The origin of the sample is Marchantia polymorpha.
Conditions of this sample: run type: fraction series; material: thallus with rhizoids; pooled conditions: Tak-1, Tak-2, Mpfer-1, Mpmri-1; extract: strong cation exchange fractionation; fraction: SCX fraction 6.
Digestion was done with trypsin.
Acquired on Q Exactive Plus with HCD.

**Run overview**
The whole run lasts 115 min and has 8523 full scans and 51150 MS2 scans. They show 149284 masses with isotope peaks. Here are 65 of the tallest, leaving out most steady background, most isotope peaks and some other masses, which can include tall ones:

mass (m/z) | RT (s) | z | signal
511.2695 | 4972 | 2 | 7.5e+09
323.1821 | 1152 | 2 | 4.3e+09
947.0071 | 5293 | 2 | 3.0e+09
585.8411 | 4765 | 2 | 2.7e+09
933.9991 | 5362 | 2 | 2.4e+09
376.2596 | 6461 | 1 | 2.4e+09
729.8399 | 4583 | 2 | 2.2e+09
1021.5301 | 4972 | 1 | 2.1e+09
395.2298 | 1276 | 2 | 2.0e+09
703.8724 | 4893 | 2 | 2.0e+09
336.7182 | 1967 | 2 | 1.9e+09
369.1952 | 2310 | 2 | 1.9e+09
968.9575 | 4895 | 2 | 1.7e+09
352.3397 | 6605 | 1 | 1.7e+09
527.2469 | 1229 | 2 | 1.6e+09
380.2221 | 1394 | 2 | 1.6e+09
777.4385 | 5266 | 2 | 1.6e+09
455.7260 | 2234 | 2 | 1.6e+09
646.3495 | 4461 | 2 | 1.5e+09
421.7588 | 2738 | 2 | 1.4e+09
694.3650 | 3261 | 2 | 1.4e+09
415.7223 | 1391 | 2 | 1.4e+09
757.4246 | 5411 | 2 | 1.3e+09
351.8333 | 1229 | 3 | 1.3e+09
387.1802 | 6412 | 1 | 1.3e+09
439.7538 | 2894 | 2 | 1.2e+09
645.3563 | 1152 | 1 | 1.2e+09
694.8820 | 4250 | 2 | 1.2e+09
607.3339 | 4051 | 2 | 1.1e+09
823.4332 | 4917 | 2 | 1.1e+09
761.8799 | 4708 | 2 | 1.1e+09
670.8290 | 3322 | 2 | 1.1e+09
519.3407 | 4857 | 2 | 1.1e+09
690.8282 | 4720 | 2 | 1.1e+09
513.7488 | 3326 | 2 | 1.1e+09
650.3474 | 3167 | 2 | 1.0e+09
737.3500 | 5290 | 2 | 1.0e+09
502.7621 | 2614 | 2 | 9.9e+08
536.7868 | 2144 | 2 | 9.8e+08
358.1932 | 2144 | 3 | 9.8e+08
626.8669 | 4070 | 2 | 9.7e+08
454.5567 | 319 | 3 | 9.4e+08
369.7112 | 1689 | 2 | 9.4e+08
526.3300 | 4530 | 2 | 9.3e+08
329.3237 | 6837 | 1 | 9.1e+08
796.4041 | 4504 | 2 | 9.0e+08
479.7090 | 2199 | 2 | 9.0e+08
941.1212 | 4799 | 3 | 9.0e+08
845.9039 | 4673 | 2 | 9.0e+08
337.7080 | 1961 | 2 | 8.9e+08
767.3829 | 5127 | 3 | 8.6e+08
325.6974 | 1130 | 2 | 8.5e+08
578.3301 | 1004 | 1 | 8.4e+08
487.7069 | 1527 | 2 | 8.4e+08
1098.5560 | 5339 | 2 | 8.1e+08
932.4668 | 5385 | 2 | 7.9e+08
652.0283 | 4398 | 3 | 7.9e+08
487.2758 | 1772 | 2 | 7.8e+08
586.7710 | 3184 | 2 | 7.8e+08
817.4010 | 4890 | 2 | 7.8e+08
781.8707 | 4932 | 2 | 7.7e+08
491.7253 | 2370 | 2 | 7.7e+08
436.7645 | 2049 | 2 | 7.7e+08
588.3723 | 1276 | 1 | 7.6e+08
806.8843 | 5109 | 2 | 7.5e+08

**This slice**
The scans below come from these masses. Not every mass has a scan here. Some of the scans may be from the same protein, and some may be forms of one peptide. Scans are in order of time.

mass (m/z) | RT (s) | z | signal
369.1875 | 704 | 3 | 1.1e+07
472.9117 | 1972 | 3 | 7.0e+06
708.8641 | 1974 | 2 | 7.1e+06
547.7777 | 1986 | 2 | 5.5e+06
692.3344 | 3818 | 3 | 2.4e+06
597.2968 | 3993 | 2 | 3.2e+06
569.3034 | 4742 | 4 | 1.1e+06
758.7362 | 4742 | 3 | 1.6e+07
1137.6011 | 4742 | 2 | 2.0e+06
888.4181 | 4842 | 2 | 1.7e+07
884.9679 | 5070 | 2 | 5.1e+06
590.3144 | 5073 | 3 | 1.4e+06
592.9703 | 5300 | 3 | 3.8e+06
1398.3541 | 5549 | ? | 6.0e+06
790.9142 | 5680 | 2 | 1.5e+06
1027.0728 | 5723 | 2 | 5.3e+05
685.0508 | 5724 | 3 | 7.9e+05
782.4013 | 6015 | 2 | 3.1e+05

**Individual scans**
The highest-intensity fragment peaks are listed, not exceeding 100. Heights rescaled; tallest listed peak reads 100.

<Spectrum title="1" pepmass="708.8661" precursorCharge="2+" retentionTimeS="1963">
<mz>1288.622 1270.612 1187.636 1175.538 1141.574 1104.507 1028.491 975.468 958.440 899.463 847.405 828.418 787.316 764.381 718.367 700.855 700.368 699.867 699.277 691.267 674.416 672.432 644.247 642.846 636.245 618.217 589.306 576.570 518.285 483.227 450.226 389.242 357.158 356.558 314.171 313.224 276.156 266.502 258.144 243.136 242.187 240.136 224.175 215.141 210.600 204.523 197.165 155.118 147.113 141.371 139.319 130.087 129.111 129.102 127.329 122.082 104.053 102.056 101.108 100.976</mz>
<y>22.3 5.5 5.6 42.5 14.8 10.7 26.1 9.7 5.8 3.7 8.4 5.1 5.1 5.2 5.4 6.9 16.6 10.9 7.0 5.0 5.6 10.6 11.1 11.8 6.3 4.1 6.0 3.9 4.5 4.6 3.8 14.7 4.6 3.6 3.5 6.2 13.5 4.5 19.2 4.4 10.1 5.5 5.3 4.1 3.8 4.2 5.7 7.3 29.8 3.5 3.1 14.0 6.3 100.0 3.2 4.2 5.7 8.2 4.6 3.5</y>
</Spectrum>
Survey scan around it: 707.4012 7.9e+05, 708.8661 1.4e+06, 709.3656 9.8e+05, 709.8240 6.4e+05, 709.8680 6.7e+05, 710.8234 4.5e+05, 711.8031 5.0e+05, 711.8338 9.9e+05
Fragment matches:
* 129.102 = y_1-18
* 1175.538 = y_10
* 147.113 = y_1
* 1028.491 = b_9
* 1288.622 = y_11
* 258.144 = y_2-18
* 700.368 = prec-18^2 13C
* 1141.574 = b_10
* 389.242 = y_3
* 130.087 = y_1-17
* 276.156 = y_2
* 699.867 = prec-18^2
* 1104.507 = y_9
* 242.187 = b_2
* 975.468 = y_8
* 847.405 = y_7
* 102.056 = Imm-E
* 313.224 = b_3
* 958.440 = y_8-17
* 1270.612 = b_11
* 718.367 = y_6
* 224.175 = b_2-18
* 828.418 = b_7
* 101.108 = a_1
* 518.285 = y_4
* 243.136 = internal EI
* 215.141 = internal EI-28
* 450.226 = b_8^2
* 899.463 = b_8
* 314.171 = internal LAE
Interpretation: KLAEQEEAEIEK (99%)
From: Thioredoxin domain-containing protein (AXG93_509s1450, A0A176WBD0)

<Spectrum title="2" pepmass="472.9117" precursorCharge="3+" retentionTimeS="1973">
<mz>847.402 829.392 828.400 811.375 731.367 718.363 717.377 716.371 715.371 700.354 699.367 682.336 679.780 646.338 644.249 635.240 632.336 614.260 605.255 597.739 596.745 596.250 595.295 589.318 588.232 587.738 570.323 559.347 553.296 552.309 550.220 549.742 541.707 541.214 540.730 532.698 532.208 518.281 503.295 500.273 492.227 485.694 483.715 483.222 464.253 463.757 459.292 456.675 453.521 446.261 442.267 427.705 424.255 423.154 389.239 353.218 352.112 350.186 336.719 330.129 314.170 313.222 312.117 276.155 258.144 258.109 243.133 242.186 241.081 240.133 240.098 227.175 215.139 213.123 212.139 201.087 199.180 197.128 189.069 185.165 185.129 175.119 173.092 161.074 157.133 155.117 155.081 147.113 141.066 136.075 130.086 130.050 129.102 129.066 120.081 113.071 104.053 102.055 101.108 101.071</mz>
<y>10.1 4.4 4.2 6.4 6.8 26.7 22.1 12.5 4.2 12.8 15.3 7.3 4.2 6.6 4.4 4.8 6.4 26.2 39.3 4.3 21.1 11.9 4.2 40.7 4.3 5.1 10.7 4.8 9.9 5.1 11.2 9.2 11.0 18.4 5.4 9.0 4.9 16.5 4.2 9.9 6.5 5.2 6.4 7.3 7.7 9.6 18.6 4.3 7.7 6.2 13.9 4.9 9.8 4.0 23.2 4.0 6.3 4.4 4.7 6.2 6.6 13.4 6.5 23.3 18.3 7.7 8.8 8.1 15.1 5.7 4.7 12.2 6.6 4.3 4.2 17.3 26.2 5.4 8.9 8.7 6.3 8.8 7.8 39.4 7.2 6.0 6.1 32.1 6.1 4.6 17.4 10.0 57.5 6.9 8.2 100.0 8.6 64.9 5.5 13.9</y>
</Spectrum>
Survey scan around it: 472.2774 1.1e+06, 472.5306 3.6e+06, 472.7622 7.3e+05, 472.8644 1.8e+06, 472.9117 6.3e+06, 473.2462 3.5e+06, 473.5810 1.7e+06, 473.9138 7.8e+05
The same neutral mass as scan 1, at another charge and at about the same time. Recurring here: scan 1's b_2, b_3, y_1, y_2, y_3, y_4, y_6 and y_7.
Fragment matches:
* 102.055 = Imm-E
* 129.102 = y_1-18
* 589.318 = y_5
* 147.113 = y_1
* 718.363 = y_6
* 276.155 = y_2
* 389.239 = y_3
* 258.144 = y_2-18
* 130.086 = y_1-17
* 518.281 = y_4
* 699.367 = b_6
* 442.267 = b_4
* 101.071 = Imm-Q
* 313.222 = b_3
* 700.354 = y_6-18
* 570.323 = b_5
* 847.402 = y_7
* 553.296 = b_5-17
* 500.273 = y_4-18
* 424.255 = b_4-18
* 242.186 = b_2
* 682.336 = b_6-17
* 314.170 = internal LAE
* 312.117 = internal EEA-18
* 811.375 = b_7-17
* 330.129 = internal EEA
* 101.108 = a_1
* 552.309 = b_5-18
* 829.392 = y_7-18
* 350.186 = b_6^2
* 213.123 = b_4-17^2
Interpretation: KLAEQEEAEIEK (99%)
From: Thioredoxin domain-containing protein (AXG93_509s1450, A0A176WBD0)

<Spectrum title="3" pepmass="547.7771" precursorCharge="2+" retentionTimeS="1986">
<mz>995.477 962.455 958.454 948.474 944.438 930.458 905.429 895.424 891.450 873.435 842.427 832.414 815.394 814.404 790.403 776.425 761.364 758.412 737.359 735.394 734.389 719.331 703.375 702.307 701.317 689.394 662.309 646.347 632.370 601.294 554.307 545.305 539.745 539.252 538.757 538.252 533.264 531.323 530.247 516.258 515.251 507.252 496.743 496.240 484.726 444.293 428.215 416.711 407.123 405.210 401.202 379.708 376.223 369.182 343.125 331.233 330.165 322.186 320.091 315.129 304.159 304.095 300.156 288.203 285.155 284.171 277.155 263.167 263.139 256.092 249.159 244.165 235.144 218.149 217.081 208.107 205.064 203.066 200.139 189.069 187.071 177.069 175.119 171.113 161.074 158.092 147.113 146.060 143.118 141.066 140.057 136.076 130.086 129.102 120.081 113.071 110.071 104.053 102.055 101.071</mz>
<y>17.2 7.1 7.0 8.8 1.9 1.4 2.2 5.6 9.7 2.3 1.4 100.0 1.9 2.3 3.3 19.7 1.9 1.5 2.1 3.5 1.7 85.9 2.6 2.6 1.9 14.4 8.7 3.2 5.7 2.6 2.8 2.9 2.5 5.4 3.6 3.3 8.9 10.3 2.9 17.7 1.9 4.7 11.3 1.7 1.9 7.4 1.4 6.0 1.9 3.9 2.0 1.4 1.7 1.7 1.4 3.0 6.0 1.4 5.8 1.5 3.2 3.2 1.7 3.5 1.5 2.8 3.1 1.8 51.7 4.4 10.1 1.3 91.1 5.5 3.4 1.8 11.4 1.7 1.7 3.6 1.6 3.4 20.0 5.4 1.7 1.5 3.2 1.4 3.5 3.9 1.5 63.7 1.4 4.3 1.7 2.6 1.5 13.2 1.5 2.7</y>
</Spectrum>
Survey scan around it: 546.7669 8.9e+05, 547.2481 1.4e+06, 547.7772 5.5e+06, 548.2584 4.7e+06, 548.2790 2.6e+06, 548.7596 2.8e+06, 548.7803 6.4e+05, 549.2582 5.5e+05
Fragment matches:
* 832.414 = y_7
* 235.144 = a_2
* 719.331 = y_6
* 136.076 = Imm-Y
* 263.139 = b_2
* 175.119 = y_1
* 995.477 = y_8
* 249.159 = internal YL-28
* 533.264 = y_4
* 662.309 = y_5
* 416.711 = y_7^2
* 171.113 = internal LG
* 405.210 = y_3
* 143.118 = internal LG-28
* 304.159 = y_2
* 277.155 = internal YL
* 101.071 = Imm-Q
* 702.307 = y_6-17
* 814.404 = y_7-18
* 815.394 = y_7-17
* 701.317 = y_6-18
* 515.251 = y_4-18
* 376.223 = b_3
* 300.156 = internal LGE
* 187.071 = internal GE
* 158.092 = y_1-17
* 315.129 = internal GEQ
* 102.055 = Imm-E
* 428.215 = internal LGEQ
Interpretation: VYLGEQTER (99%)
From: RING-type E3 ubiquitin transferase (AXG93_115s1570, A0A176W8I2)
Likely also present: M[Oxidation]GDSGTSGVLR, 2+, precursor 548.26. Ions: b_2 205.064, y_2 288.203, b_3 320.091, b_4 407.123, y_4 444.293, y_5 531.323, y_6 632.370, y_7 689.394, y_8 776.425, y_9 891.450, y_10 948.474

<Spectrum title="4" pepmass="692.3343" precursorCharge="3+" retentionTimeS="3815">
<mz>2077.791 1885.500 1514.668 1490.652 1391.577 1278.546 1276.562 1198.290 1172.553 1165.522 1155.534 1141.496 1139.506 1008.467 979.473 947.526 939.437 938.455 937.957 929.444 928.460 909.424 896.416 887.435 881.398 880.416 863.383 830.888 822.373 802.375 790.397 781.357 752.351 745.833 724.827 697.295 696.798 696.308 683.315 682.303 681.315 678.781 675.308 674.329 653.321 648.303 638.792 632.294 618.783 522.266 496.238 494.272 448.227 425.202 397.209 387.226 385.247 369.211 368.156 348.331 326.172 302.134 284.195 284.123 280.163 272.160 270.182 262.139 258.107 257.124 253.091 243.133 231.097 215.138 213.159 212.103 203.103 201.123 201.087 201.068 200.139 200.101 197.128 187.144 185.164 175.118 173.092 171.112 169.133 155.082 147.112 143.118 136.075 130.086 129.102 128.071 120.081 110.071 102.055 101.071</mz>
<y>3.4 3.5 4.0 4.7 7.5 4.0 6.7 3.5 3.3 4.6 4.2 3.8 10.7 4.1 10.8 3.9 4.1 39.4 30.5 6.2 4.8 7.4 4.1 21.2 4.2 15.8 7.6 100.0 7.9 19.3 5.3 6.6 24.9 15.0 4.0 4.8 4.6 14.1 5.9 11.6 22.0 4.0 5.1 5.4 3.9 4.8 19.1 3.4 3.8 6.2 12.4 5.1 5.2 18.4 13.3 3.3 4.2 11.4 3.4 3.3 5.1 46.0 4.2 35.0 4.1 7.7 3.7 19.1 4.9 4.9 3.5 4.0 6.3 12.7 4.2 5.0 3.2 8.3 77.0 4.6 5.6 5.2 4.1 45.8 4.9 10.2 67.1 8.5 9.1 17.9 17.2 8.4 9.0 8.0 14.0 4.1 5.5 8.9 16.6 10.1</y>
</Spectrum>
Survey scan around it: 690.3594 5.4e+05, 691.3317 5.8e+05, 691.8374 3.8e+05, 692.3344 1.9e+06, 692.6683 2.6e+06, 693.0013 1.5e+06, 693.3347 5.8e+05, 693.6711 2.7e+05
Fragment matches:
* 830.888 = y_15^2
* 201.087 = b_2
* 173.092 = a_2
* 302.134 = b_3
* 187.144 = internal TI-28
* 938.455 = y_17^2 13C
* 284.123 = b_3-18
* 937.957 = y_17^2
* 752.351 = y_7
* 681.315 = y_6
* 887.435 = y_16^2
* 802.375 = y_14^2
* 638.792 = y_11^2
* 262.139 = y_2
* 425.202 = y_3
* 147.112 = y_1
* 102.055 = Imm-E
* 880.416 = y_8
* 745.833 = y_13^2
* 696.308 = y_12^2
* 129.102 = y_1-18
* 397.209 = b_4-18
* 215.138 = internal TI
* 496.238 = y_4
* 979.473 = y_9
* 1139.506 = y_10
* 101.071 = Imm-Q
* 136.075 = Imm-Y
* 110.071 = Imm-H
* 171.112 = internal IG
* 143.118 = internal IG-28
* 130.086 = y_1-17
* 822.373 = y_15-17^2
* 272.160 = internal TIG
* 863.383 = y_8-17
* 1391.577 = y_12
* 1276.562 = y_11
* 231.097 = internal ET
* 929.444 = y_17-17^2
* 200.101 = internal QA
* 185.164 = internal LV-28
* 257.124 = internal QAG
* 1490.652 = y_13
* 284.195 = internal IGL
* 213.159 = internal LV
* 197.128 = internal TI-18
* 653.321 = b_12-18^2
* 270.182 = internal GLV
* 253.091 = internal DH
* 203.103 = internal ET-28
Interpretation: AETIGLVDHC[Carbamidomethyl]VQAGQAYDK (99%)
From: Enoyl-CoA hydratase (Mp_6g05140, A0AAF6BNQ1)

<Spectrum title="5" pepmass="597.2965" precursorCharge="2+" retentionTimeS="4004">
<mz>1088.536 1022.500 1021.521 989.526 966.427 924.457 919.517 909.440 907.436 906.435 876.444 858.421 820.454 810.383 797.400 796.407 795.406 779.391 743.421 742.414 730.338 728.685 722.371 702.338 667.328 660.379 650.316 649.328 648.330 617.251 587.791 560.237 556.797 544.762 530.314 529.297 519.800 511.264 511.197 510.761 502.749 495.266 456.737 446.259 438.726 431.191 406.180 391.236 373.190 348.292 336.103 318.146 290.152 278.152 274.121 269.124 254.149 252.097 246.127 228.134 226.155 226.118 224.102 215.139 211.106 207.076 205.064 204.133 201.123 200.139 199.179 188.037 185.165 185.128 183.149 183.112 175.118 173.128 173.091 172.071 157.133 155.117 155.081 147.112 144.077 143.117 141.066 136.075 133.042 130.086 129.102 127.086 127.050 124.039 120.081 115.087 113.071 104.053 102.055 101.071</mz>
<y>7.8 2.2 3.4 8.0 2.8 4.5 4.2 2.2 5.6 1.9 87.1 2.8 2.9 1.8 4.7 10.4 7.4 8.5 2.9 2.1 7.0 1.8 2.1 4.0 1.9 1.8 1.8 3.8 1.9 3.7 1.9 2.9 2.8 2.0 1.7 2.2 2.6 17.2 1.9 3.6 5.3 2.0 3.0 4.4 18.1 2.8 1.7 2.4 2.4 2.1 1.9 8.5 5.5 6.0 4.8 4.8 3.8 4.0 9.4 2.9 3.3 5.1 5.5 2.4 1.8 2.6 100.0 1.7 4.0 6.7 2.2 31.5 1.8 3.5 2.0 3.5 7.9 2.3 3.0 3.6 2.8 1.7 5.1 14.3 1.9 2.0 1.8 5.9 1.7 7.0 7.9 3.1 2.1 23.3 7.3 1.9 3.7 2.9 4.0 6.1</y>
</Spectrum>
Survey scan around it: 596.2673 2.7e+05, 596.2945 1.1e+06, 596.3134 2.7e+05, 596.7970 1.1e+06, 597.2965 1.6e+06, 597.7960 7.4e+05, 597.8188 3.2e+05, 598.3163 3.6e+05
Fragment matches:
* 205.064 = b_2
* 876.444 = y_8
* 438.726 = y_8^2
* 147.112 = y_1
* 318.146 = b_3
* 779.391 = y_7
* 989.526 = y_9
* 129.102 = y_1-18
* 120.081 = Imm-F
* 130.086 = y_1-17
* 290.152 = a_3
* 155.081 = internal PG
* 446.259 = y_4
* 102.055 = Imm-E
* 254.149 = b_3-64
* 617.251 = internal PGFEEG
* 127.086 = internal PG-28
* 104.053 = Imm-M
* 560.237 = internal PGFEE
* 431.191 = internal PGFE
* 722.371 = y_6
* 495.266 = y_9^2
* 141.066 = b_2-64
Interpretation: GM[Oxidation]IPGFEEGIK (99%)
From: peptidylprolyl isomerase (AXG93_3678s1060, A0A176W7Y0)

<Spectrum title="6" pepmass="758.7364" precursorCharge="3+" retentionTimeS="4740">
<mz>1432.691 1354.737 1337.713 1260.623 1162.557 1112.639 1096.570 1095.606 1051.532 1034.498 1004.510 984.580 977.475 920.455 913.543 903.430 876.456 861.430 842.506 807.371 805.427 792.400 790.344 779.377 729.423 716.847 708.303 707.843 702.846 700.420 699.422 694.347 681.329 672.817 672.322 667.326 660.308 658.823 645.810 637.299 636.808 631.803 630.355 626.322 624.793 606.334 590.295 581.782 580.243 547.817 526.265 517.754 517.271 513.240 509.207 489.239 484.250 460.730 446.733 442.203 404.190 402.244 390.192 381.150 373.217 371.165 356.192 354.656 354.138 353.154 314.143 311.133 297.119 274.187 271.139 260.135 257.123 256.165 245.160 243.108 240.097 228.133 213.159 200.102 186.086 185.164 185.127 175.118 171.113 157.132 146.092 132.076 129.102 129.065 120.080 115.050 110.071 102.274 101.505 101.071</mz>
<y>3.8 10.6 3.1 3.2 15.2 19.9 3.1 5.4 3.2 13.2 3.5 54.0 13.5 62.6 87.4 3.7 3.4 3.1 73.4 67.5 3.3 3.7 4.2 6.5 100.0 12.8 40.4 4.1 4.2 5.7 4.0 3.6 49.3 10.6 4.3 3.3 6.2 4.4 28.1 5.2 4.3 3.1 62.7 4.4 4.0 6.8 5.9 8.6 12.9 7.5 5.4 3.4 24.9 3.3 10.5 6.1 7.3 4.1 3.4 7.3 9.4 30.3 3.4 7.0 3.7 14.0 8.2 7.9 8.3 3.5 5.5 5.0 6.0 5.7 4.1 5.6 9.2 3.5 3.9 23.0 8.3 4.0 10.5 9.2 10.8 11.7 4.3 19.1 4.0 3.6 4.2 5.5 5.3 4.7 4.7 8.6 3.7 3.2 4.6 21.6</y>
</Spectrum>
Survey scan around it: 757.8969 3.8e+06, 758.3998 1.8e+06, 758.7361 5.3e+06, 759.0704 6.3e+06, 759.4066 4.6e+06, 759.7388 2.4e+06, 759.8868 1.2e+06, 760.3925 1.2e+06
Fragment matches:
* 729.423 = y_6
* 913.543 = y_8
* 842.506 = y_7
* 807.371 = b_8
* 630.355 = y_5
* 920.455 = b_9
* 984.580 = y_9
* 681.329 = b_14^2
* 708.303 = b_7
* 402.244 = y_3
* 645.810 = b_13^2
* 517.271 = y_4
* 243.108 = internal GGQ
* 101.071 = Imm-Q
* 1112.639 = y_10
* 175.118 = y_1
* 1162.557 = b_12
* 371.165 = internal GGQQ
* 977.475 = b_10
* 1034.498 = b_11
* 580.243 = b_6
* 716.847 = b_15^2
* 185.164 = internal VI-28
* 186.086 = internal GQ
* 1354.737 = y_13
* 672.817 = b_14-17^2
* 509.207 = b_5
* 213.159 = internal VI
* 404.190 = b_8^2
* 200.102 = internal QA
* 257.123 = internal QQ
* 115.050 = internal GG
* 581.782 = b_12^2
* 356.192 = internal IGGQ
* 354.656 = b_7^2
* 547.817 = y_10-18^2
* 381.150 = b_4
* 779.377 = a_8
* 489.239 = b_10^2
* 274.187 = y_2
* 314.143 = internal GQQ
* 1095.606 = y_10-17
* 637.299 = b_13-17^2
* 129.065 = internal GA
* 672.322 = b_14-18^2
* 636.808 = b_13-18^2
* 185.127 = internal AI
* 790.344 = b_8-17
* 460.730 = b_9^2
* 707.843 = b_15-18^2
* 271.139 = internal QAA
* 171.113 = internal IG
* 228.133 = internal QV
* 1432.691 = b_15
* 903.430 = b_9-17
* 110.071 = Imm-H
* 157.132 = internal AI-28
* 353.154 = a_4
* 256.165 = internal AAI
* 517.754 = b_11^2
* 1337.713 = y_13-17
Interpretation: DGAHQAQVIGGQQAAIVIDQVR (99%)
From: Thioredoxin domain-containing protein (AXG93_509s1450, A0A176WBD0)

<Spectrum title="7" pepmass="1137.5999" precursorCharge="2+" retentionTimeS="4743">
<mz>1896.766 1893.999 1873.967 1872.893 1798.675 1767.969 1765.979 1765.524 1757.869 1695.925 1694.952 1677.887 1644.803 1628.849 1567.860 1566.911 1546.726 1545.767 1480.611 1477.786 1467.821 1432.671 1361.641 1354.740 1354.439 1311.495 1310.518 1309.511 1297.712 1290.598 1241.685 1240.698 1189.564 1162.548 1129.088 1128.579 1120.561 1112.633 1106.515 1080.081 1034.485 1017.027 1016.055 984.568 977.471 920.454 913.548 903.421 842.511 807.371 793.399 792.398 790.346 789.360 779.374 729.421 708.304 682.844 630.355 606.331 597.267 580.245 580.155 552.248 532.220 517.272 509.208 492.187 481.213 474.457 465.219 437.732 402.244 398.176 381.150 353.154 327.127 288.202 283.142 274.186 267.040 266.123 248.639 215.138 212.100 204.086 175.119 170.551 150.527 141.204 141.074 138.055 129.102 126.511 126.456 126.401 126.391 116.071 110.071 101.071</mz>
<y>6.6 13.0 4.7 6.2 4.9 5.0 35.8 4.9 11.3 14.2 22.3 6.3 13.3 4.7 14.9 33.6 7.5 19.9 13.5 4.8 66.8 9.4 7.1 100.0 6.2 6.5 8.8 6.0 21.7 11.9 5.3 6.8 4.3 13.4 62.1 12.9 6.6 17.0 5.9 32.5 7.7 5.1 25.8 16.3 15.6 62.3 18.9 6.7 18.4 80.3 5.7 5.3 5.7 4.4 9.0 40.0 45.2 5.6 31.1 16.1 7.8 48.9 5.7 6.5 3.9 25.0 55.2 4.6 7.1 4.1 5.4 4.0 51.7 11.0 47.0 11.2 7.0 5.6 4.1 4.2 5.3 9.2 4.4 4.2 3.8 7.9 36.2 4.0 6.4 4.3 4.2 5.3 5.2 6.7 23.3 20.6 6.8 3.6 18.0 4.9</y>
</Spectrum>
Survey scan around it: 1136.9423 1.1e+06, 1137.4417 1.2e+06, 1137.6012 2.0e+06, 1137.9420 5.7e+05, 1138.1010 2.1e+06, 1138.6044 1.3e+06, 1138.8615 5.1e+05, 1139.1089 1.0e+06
Same neutral mass as scan 6, in a different charge state and at about the same time. Recurring here: that scan's y_4, y_5, y_6, y_7, y_8, y_9, y_10 and y_13.
Fragment matches:
* 1354.740 = y_13
* 807.371 = b_8
* 1467.821 = y_14
* 920.454 = b_9
* 1129.088 = prec-17^2
* 509.208 = b_5
* 402.244 = y_3
* 580.245 = b_6
* 381.150 = b_4
* 708.304 = b_7
* 729.421 = y_6
* 175.119 = y_1
* 1765.979 = y_17
* 1080.081 = y_21^2
* 630.355 = y_5
* 1016.055 = y_19^2
* 517.272 = y_4
* 1694.952 = y_16
* 1297.712 = y_12
* 1545.767 = b_16
* 913.548 = y_8
* 842.511 = y_7
* 110.071 = Imm-H
* 1112.633 = y_10
* 984.568 = y_9
* 977.471 = b_10
* 1162.548 = b_12
* 1128.579 = prec-18^2
* 1290.598 = b_13
* 353.154 = a_4
* 1432.671 = b_15
* 266.123 = internal HQ
* 779.374 = a_8
* 1034.485 = b_11
* 481.213 = a_5
* 1361.641 = b_14
* 1240.698 = y_11
* 903.421 = b_9-17
* 552.248 = a_6
* 790.346 = b_8-17
* 465.219 = internal HQAQ
* 101.071 = Imm-Q
* 492.187 = b_5-17
* 789.360 = b_8-18
* 274.186 = y_2
Interpretation: DGAHQAQVIGGQQAAIVIDQVR (99%)
From: Thioredoxin domain-containing protein (AXG93_509s1450, A0A176WBD0)

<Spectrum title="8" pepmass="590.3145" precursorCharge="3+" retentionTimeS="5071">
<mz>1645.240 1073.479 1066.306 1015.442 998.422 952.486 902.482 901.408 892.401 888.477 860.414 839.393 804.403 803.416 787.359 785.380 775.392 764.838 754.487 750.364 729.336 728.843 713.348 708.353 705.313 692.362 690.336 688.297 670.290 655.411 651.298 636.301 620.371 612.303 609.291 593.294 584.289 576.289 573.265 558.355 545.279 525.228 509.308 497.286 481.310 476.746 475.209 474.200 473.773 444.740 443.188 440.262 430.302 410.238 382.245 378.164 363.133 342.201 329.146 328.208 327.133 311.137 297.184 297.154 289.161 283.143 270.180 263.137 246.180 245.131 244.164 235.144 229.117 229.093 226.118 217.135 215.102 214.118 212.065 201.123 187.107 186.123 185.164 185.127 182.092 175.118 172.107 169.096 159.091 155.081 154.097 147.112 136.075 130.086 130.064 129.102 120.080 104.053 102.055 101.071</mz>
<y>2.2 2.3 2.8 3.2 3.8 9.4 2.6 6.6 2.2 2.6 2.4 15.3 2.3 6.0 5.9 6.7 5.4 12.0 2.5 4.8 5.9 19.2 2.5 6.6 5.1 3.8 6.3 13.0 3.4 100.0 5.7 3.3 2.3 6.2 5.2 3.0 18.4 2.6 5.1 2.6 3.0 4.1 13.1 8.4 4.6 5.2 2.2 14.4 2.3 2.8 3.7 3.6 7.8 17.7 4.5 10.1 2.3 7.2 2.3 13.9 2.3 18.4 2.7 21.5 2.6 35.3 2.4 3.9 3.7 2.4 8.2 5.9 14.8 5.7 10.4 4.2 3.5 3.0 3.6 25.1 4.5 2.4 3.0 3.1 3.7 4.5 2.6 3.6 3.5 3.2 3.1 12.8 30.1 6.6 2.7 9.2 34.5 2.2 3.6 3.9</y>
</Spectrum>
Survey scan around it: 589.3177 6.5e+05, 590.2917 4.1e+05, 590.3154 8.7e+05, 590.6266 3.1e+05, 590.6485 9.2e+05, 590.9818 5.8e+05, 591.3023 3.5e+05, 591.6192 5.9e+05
Fragment matches:
* 655.411 = y_6
* 283.143 = a_2
* 120.080 = Imm-F
* 136.075 = Imm-Y
* 297.154 = internal PQA
* 311.137 = b_2
* 410.238 = internal PQAL
* 474.200 = b_3
* 328.208 = y_6^2
* 509.308 = internal PQALV
* 688.297 = b_5
* 147.112 = y_1
* 226.118 = internal PQ
* 378.164 = internal YVD
* 129.102 = y_1-18
* 430.302 = y_4
* 901.408 = b_7
* 130.086 = y_1-17
* 787.359 = b_6
* 235.144 = internal YV-28
* 229.093 = internal NN
* 573.265 = b_4
* 187.107 = internal VD-28
* 101.071 = Imm-Q
* 263.137 = internal YV
* 998.422 = b_8-17
* 443.188 = internal DVNN
* 246.180 = y_2
* 215.102 = internal VD
* 670.290 = b_5-18
* 1015.442 = b_8
* 185.127 = internal AL
* 214.118 = internal VN
* 558.355 = y_5
* 754.487 = y_7
* 186.123 = internal VN-28
* 329.146 = internal DVN
* 327.133 = internal YY
Interpretation: FYYVDVNNVPQALVK (99%)
From: Thioredoxin domain-containing protein (AXG93_509s1450, A0A176WBD0)

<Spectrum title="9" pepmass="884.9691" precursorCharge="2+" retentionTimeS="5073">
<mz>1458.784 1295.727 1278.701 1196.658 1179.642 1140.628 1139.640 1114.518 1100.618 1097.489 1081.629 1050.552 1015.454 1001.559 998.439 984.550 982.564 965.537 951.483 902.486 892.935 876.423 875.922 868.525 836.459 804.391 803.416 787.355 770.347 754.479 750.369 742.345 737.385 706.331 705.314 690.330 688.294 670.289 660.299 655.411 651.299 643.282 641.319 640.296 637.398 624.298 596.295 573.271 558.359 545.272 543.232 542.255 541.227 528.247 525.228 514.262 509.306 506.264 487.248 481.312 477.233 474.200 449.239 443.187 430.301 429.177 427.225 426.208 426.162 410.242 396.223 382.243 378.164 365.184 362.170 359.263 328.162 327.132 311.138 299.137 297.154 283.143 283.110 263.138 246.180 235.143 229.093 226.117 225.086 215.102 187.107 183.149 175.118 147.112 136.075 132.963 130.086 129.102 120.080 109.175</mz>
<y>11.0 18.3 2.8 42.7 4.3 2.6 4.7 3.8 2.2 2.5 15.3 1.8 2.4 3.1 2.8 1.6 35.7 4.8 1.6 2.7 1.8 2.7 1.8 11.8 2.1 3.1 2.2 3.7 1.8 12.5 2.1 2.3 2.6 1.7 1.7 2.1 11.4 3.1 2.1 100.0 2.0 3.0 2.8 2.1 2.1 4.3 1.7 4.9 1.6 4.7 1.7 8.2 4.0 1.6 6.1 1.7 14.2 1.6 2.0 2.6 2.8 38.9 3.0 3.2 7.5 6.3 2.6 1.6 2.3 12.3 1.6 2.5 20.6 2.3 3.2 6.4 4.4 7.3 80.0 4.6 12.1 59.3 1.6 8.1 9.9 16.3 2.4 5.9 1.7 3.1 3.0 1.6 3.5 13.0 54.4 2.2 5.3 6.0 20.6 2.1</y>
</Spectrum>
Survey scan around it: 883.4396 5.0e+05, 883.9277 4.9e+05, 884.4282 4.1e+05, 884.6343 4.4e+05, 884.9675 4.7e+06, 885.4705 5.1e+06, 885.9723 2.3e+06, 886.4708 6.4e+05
The same neutral mass as scan 8, at another charge and at about the same time. Recurring here: scan 8's b_5, b_8, y_1, y_2, y_4, y_5, y_6 and y_7.
Fragment matches:
* 655.411 = y_6
* 311.138 = b_2
* 283.143 = a_2
* 136.075 = Imm-Y
* 1196.658 = y_11
* 474.200 = b_3
* 982.564 = y_9
* 120.080 = Imm-F
* 378.164 = internal YVD
* 1295.727 = y_12
* 235.143 = internal YV-28
* 1081.629 = y_10
* 509.306 = internal PQALV
* 147.112 = y_1
* 754.479 = y_7
* 297.154 = internal PQA
* 868.525 = y_8
* 688.294 = b_5
* 1458.784 = y_13
* 246.180 = y_2
* 263.138 = internal YV
* 430.301 = y_4
* 327.132 = internal YY
* 359.263 = y_3
* 129.102 = y_1-18
* 226.117 = internal PQ
* 130.086 = y_1-17
* 573.271 = b_4
* 965.537 = y_9-17
* 545.272 = a_4
* 299.137 = internal YY-28
* 328.162 = internal VNN
* 1179.642 = y_11-17
* 541.227 = internal YYVD
* 1114.518 = b_9
* 443.187 = internal DVNN
* 670.289 = b_5-18
* 215.102 = internal VD
* 187.107 = internal VD-28
* 477.233 = internal YVDV
* 1278.701 = y_12-17
* 427.225 = internal VNNV
* 1097.489 = b_9-17
* 1015.454 = b_8
* 229.093 = internal NN
* 660.299 = a_5
* 396.223 = internal VPQA
* 558.359 = y_5
Interpretation: FYYVDVNNVPQALVK (99%)
From: Thioredoxin domain-containing protein (AXG93_509s1450, A0A176WBD0)

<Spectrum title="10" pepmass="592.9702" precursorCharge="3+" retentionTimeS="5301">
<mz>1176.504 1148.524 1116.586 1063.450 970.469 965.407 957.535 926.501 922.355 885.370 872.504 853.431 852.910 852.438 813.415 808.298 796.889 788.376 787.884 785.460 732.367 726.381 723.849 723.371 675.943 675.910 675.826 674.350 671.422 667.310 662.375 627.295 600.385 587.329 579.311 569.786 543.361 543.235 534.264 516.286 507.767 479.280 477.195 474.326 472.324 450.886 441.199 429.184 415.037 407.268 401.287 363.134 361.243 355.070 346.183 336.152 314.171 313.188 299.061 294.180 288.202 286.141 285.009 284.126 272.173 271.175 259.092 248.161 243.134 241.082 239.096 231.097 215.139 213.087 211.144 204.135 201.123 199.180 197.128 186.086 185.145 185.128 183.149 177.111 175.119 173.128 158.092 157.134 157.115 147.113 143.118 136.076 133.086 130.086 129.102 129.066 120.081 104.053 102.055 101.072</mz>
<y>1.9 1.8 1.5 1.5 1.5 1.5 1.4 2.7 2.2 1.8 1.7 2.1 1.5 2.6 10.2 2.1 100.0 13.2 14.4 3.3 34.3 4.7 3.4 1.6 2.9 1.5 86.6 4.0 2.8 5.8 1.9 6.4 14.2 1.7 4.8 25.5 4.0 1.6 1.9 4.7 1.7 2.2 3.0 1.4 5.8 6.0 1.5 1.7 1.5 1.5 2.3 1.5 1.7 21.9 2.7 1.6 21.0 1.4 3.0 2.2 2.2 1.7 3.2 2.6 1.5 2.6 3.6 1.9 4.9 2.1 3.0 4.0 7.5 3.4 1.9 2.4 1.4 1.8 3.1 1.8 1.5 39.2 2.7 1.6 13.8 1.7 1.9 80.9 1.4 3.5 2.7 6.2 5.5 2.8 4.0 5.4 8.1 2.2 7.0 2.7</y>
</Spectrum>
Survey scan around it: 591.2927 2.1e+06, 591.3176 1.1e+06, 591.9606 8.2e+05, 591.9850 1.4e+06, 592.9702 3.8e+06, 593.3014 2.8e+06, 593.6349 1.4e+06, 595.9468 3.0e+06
Fragment matches: none
Interpretation: no reliable match

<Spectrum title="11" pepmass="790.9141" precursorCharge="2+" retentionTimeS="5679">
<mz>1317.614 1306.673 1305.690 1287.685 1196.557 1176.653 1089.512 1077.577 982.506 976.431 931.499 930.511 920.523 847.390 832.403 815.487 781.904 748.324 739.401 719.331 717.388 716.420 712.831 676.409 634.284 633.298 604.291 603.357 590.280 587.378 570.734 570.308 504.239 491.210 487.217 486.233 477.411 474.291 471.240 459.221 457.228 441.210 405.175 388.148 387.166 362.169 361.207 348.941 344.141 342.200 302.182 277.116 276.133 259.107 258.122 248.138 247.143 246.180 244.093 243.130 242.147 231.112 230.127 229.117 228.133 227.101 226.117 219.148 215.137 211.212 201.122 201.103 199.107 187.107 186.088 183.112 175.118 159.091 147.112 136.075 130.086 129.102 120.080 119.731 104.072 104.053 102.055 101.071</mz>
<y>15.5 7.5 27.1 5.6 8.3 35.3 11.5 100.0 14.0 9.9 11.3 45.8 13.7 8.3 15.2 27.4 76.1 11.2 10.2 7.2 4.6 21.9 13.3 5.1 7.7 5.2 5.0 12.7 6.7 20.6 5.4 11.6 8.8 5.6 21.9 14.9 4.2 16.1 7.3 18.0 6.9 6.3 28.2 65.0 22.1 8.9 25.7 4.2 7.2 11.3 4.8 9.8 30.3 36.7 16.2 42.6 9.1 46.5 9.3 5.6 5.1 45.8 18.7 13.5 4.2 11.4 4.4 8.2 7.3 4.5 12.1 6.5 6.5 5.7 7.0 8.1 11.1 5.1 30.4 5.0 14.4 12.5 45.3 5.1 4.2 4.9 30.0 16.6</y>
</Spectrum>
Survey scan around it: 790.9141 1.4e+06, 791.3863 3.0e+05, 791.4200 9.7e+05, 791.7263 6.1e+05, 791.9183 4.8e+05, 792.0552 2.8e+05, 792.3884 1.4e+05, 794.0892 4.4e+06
Fragment matches:
* 1077.577 = y_9
* 781.904 = prec-18^2
* 388.148 = b_3-17
* 246.180 = y_2
* 930.511 = y_8
* 120.080 = Imm-F
* 248.138 = a_2
* 259.107 = b_2-17
* 1176.653 = y_10
* 147.112 = y_1
* 276.133 = b_2
* 102.055 = Imm-E
* 405.175 = b_3
* 815.487 = y_7
* 1305.690 = y_11
* 361.207 = y_3
* 387.166 = b_3-18
* 716.420 = y_6
* 487.217 = b_4-17
* 587.378 = y_5
* 101.071 = a_1
* 258.122 = b_2-18
* 474.291 = y_4
* 486.233 = b_4-18
* 130.086 = y_1-17
* 229.117 = internal EV
* 129.102 = y_1-18
* 201.122 = internal EV-28
* 1089.512 = b_9-18
* 342.200 = internal VEL
* 748.324 = b_6-18
* 976.431 = b_8-18
* 277.116 = internal FE
* 247.143 = internal VF
* 362.169 = internal VFD
* 504.239 = b_4
* 847.390 = b_7-18
* 219.148 = internal VF-28
* 634.284 = b_5-17
* 471.240 = internal ELLD
* 344.141 = internal DVE
* 457.228 = internal DVEL
* 491.210 = internal EVFD
* 1287.685 = y_11-18
* 633.298 = b_5-18
Interpretation: QFEVFDVELLDVK (99%)
From: peptidylprolyl isomerase (AXG93_3678s1060, A0A176W7Y0)

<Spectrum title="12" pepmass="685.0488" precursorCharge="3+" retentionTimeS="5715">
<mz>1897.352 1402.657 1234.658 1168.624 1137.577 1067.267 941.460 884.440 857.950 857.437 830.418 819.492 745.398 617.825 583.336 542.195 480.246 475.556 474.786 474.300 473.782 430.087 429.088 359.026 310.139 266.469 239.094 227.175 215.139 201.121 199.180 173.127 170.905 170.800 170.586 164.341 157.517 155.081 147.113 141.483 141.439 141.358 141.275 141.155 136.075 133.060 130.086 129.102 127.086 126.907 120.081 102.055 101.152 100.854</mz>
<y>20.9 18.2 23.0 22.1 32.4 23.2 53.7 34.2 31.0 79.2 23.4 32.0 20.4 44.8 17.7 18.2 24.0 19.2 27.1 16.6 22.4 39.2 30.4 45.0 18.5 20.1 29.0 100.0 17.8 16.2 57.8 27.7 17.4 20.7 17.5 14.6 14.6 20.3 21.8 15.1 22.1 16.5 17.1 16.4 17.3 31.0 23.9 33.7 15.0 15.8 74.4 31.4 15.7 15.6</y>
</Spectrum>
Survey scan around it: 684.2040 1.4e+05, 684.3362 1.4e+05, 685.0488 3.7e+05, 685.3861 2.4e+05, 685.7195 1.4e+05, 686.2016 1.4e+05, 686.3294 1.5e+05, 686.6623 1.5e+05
Fragment matches:
* 227.175 = b_2
* 857.437 = y_17^2
* 120.081 = Imm-F
* 199.180 = a_2
* 941.460 = y_9
* 617.825 = y_12^2
* 884.440 = y_8
* 129.102 = y_1-18
* 1137.577 = y_11
* 819.492 = b_8
* 480.246 = internal PPDLG
* 130.086 = y_1-17
* 1234.658 = y_12
* 147.113 = y_1
* 310.139 = internal PPD
* 201.121 = y_2-17
Interpretation: IIIPPDLGPPVGPSTFFSAK (90%)
From: peptidylprolyl isomerase (AXG93_3678s1060, A0A176W7Y0)

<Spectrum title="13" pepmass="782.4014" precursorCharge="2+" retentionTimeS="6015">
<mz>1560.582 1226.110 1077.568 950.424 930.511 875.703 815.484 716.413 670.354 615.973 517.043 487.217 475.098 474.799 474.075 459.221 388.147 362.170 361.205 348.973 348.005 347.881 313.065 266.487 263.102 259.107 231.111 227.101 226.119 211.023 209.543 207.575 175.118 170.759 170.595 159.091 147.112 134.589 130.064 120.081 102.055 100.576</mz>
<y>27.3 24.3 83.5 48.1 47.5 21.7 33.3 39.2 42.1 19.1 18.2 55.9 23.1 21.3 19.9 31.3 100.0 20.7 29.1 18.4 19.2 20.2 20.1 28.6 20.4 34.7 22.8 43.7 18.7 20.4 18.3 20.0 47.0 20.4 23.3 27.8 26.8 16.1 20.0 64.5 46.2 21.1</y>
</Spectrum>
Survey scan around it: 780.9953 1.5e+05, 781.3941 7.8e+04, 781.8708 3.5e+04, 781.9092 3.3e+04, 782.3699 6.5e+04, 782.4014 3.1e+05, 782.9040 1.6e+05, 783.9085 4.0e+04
Relative to scan 11, the neutral mass is about 17.03 Da lighter. Recurring here: scan 11's y_1, y_3, y_6, y_7, y_8 and y_9. Shifted by that mass: scan 11's b_2 to 259.107, b_3 to 388.147, b_4 to 487.217.
Fragment matches:
* 388.147 = b_3
* 1077.568 = y_9
* 120.081 = Imm-F
* 487.217 = b_4
* 930.511 = y_8
* 102.055 = Imm-E
* 716.413 = y_6
* 259.107 = b_2
* 815.484 = y_7
* 459.221 = a_4
* 361.205 = y_3
* 147.112 = y_1
* 231.111 = a_2
* 362.170 = internal VFD
* 263.102 = internal FD
Interpretation: [Gln->pyro-Glu]-QFEVFDVELLDVK (99%)
From: peptidylprolyl isomerase (AXG93_3678s1060, A0A176W7Y0)

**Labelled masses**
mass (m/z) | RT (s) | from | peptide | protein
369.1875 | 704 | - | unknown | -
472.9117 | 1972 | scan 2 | KLAEQEEAEIEK | Thioredoxin domain-containing protein (A0A176WBD0)
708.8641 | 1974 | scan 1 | KLAEQEEAEIEK | Thioredoxin domain-containing protein (A0A176WBD0)
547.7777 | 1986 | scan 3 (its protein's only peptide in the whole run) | VYLGEQTER | RING-type E3 ubiquitin transferase (A0A176W8I2) (rests on one peptide)
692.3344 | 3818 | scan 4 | AETIGLVDHC[Carbamidomethyl]VQAGQAYDK | Enoyl-CoA hydratase (A0AAF6BNQ1)
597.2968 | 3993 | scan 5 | GM[Oxidation]IPGFEEGIK | peptidylprolyl isomerase (A0A176W7Y0)
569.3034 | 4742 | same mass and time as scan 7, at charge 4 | DGAHQAQVIGGQQAAIVIDQVR | Thioredoxin domain-containing protein (A0A176WBD0)
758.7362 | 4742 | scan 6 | DGAHQAQVIGGQQAAIVIDQVR | Thioredoxin domain-containing protein (A0A176WBD0)
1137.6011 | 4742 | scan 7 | DGAHQAQVIGGQQAAIVIDQVR | Thioredoxin domain-containing protein (A0A176WBD0)
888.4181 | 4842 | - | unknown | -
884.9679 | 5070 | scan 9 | FYYVDVNNVPQALVK | Thioredoxin domain-containing protein (A0A176WBD0)
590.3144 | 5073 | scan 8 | FYYVDVNNVPQALVK | Thioredoxin domain-containing protein (A0A176WBD0)
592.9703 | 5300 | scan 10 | unknown | -
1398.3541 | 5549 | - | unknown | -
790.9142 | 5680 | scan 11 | QFEVFDVELLDVK | peptidylprolyl isomerase (A0A176W7Y0)
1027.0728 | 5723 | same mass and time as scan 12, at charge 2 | IIIPPDLGPPVGPSTFFSAK | peptidylprolyl isomerase (A0A176W7Y0)
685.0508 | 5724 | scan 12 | IIIPPDLGPPVGPSTFFSAK | peptidylprolyl isomerase (A0A176W7Y0)
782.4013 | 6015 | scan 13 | [Gln->pyro-Glu]-QFEVFDVELLDVK | peptidylprolyl isomerase (A0A176W7Y0)

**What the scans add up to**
- Scans 1, 2, 6, 7, 8 and 9: 3 peptides of Thioredoxin domain-containing protein (AXG93_509s1450, A0A176WBD0). These scans cover residues 71-82, 525-539 and 554-575 of its 585 residues.
- Scans 5, 11, 12 and 13: 3 peptides of peptidylprolyl isomerase (AXG93_3678s1060, A0A176W7Y0). These scans cover residues 213-223 and 233-265 of its 281 residues.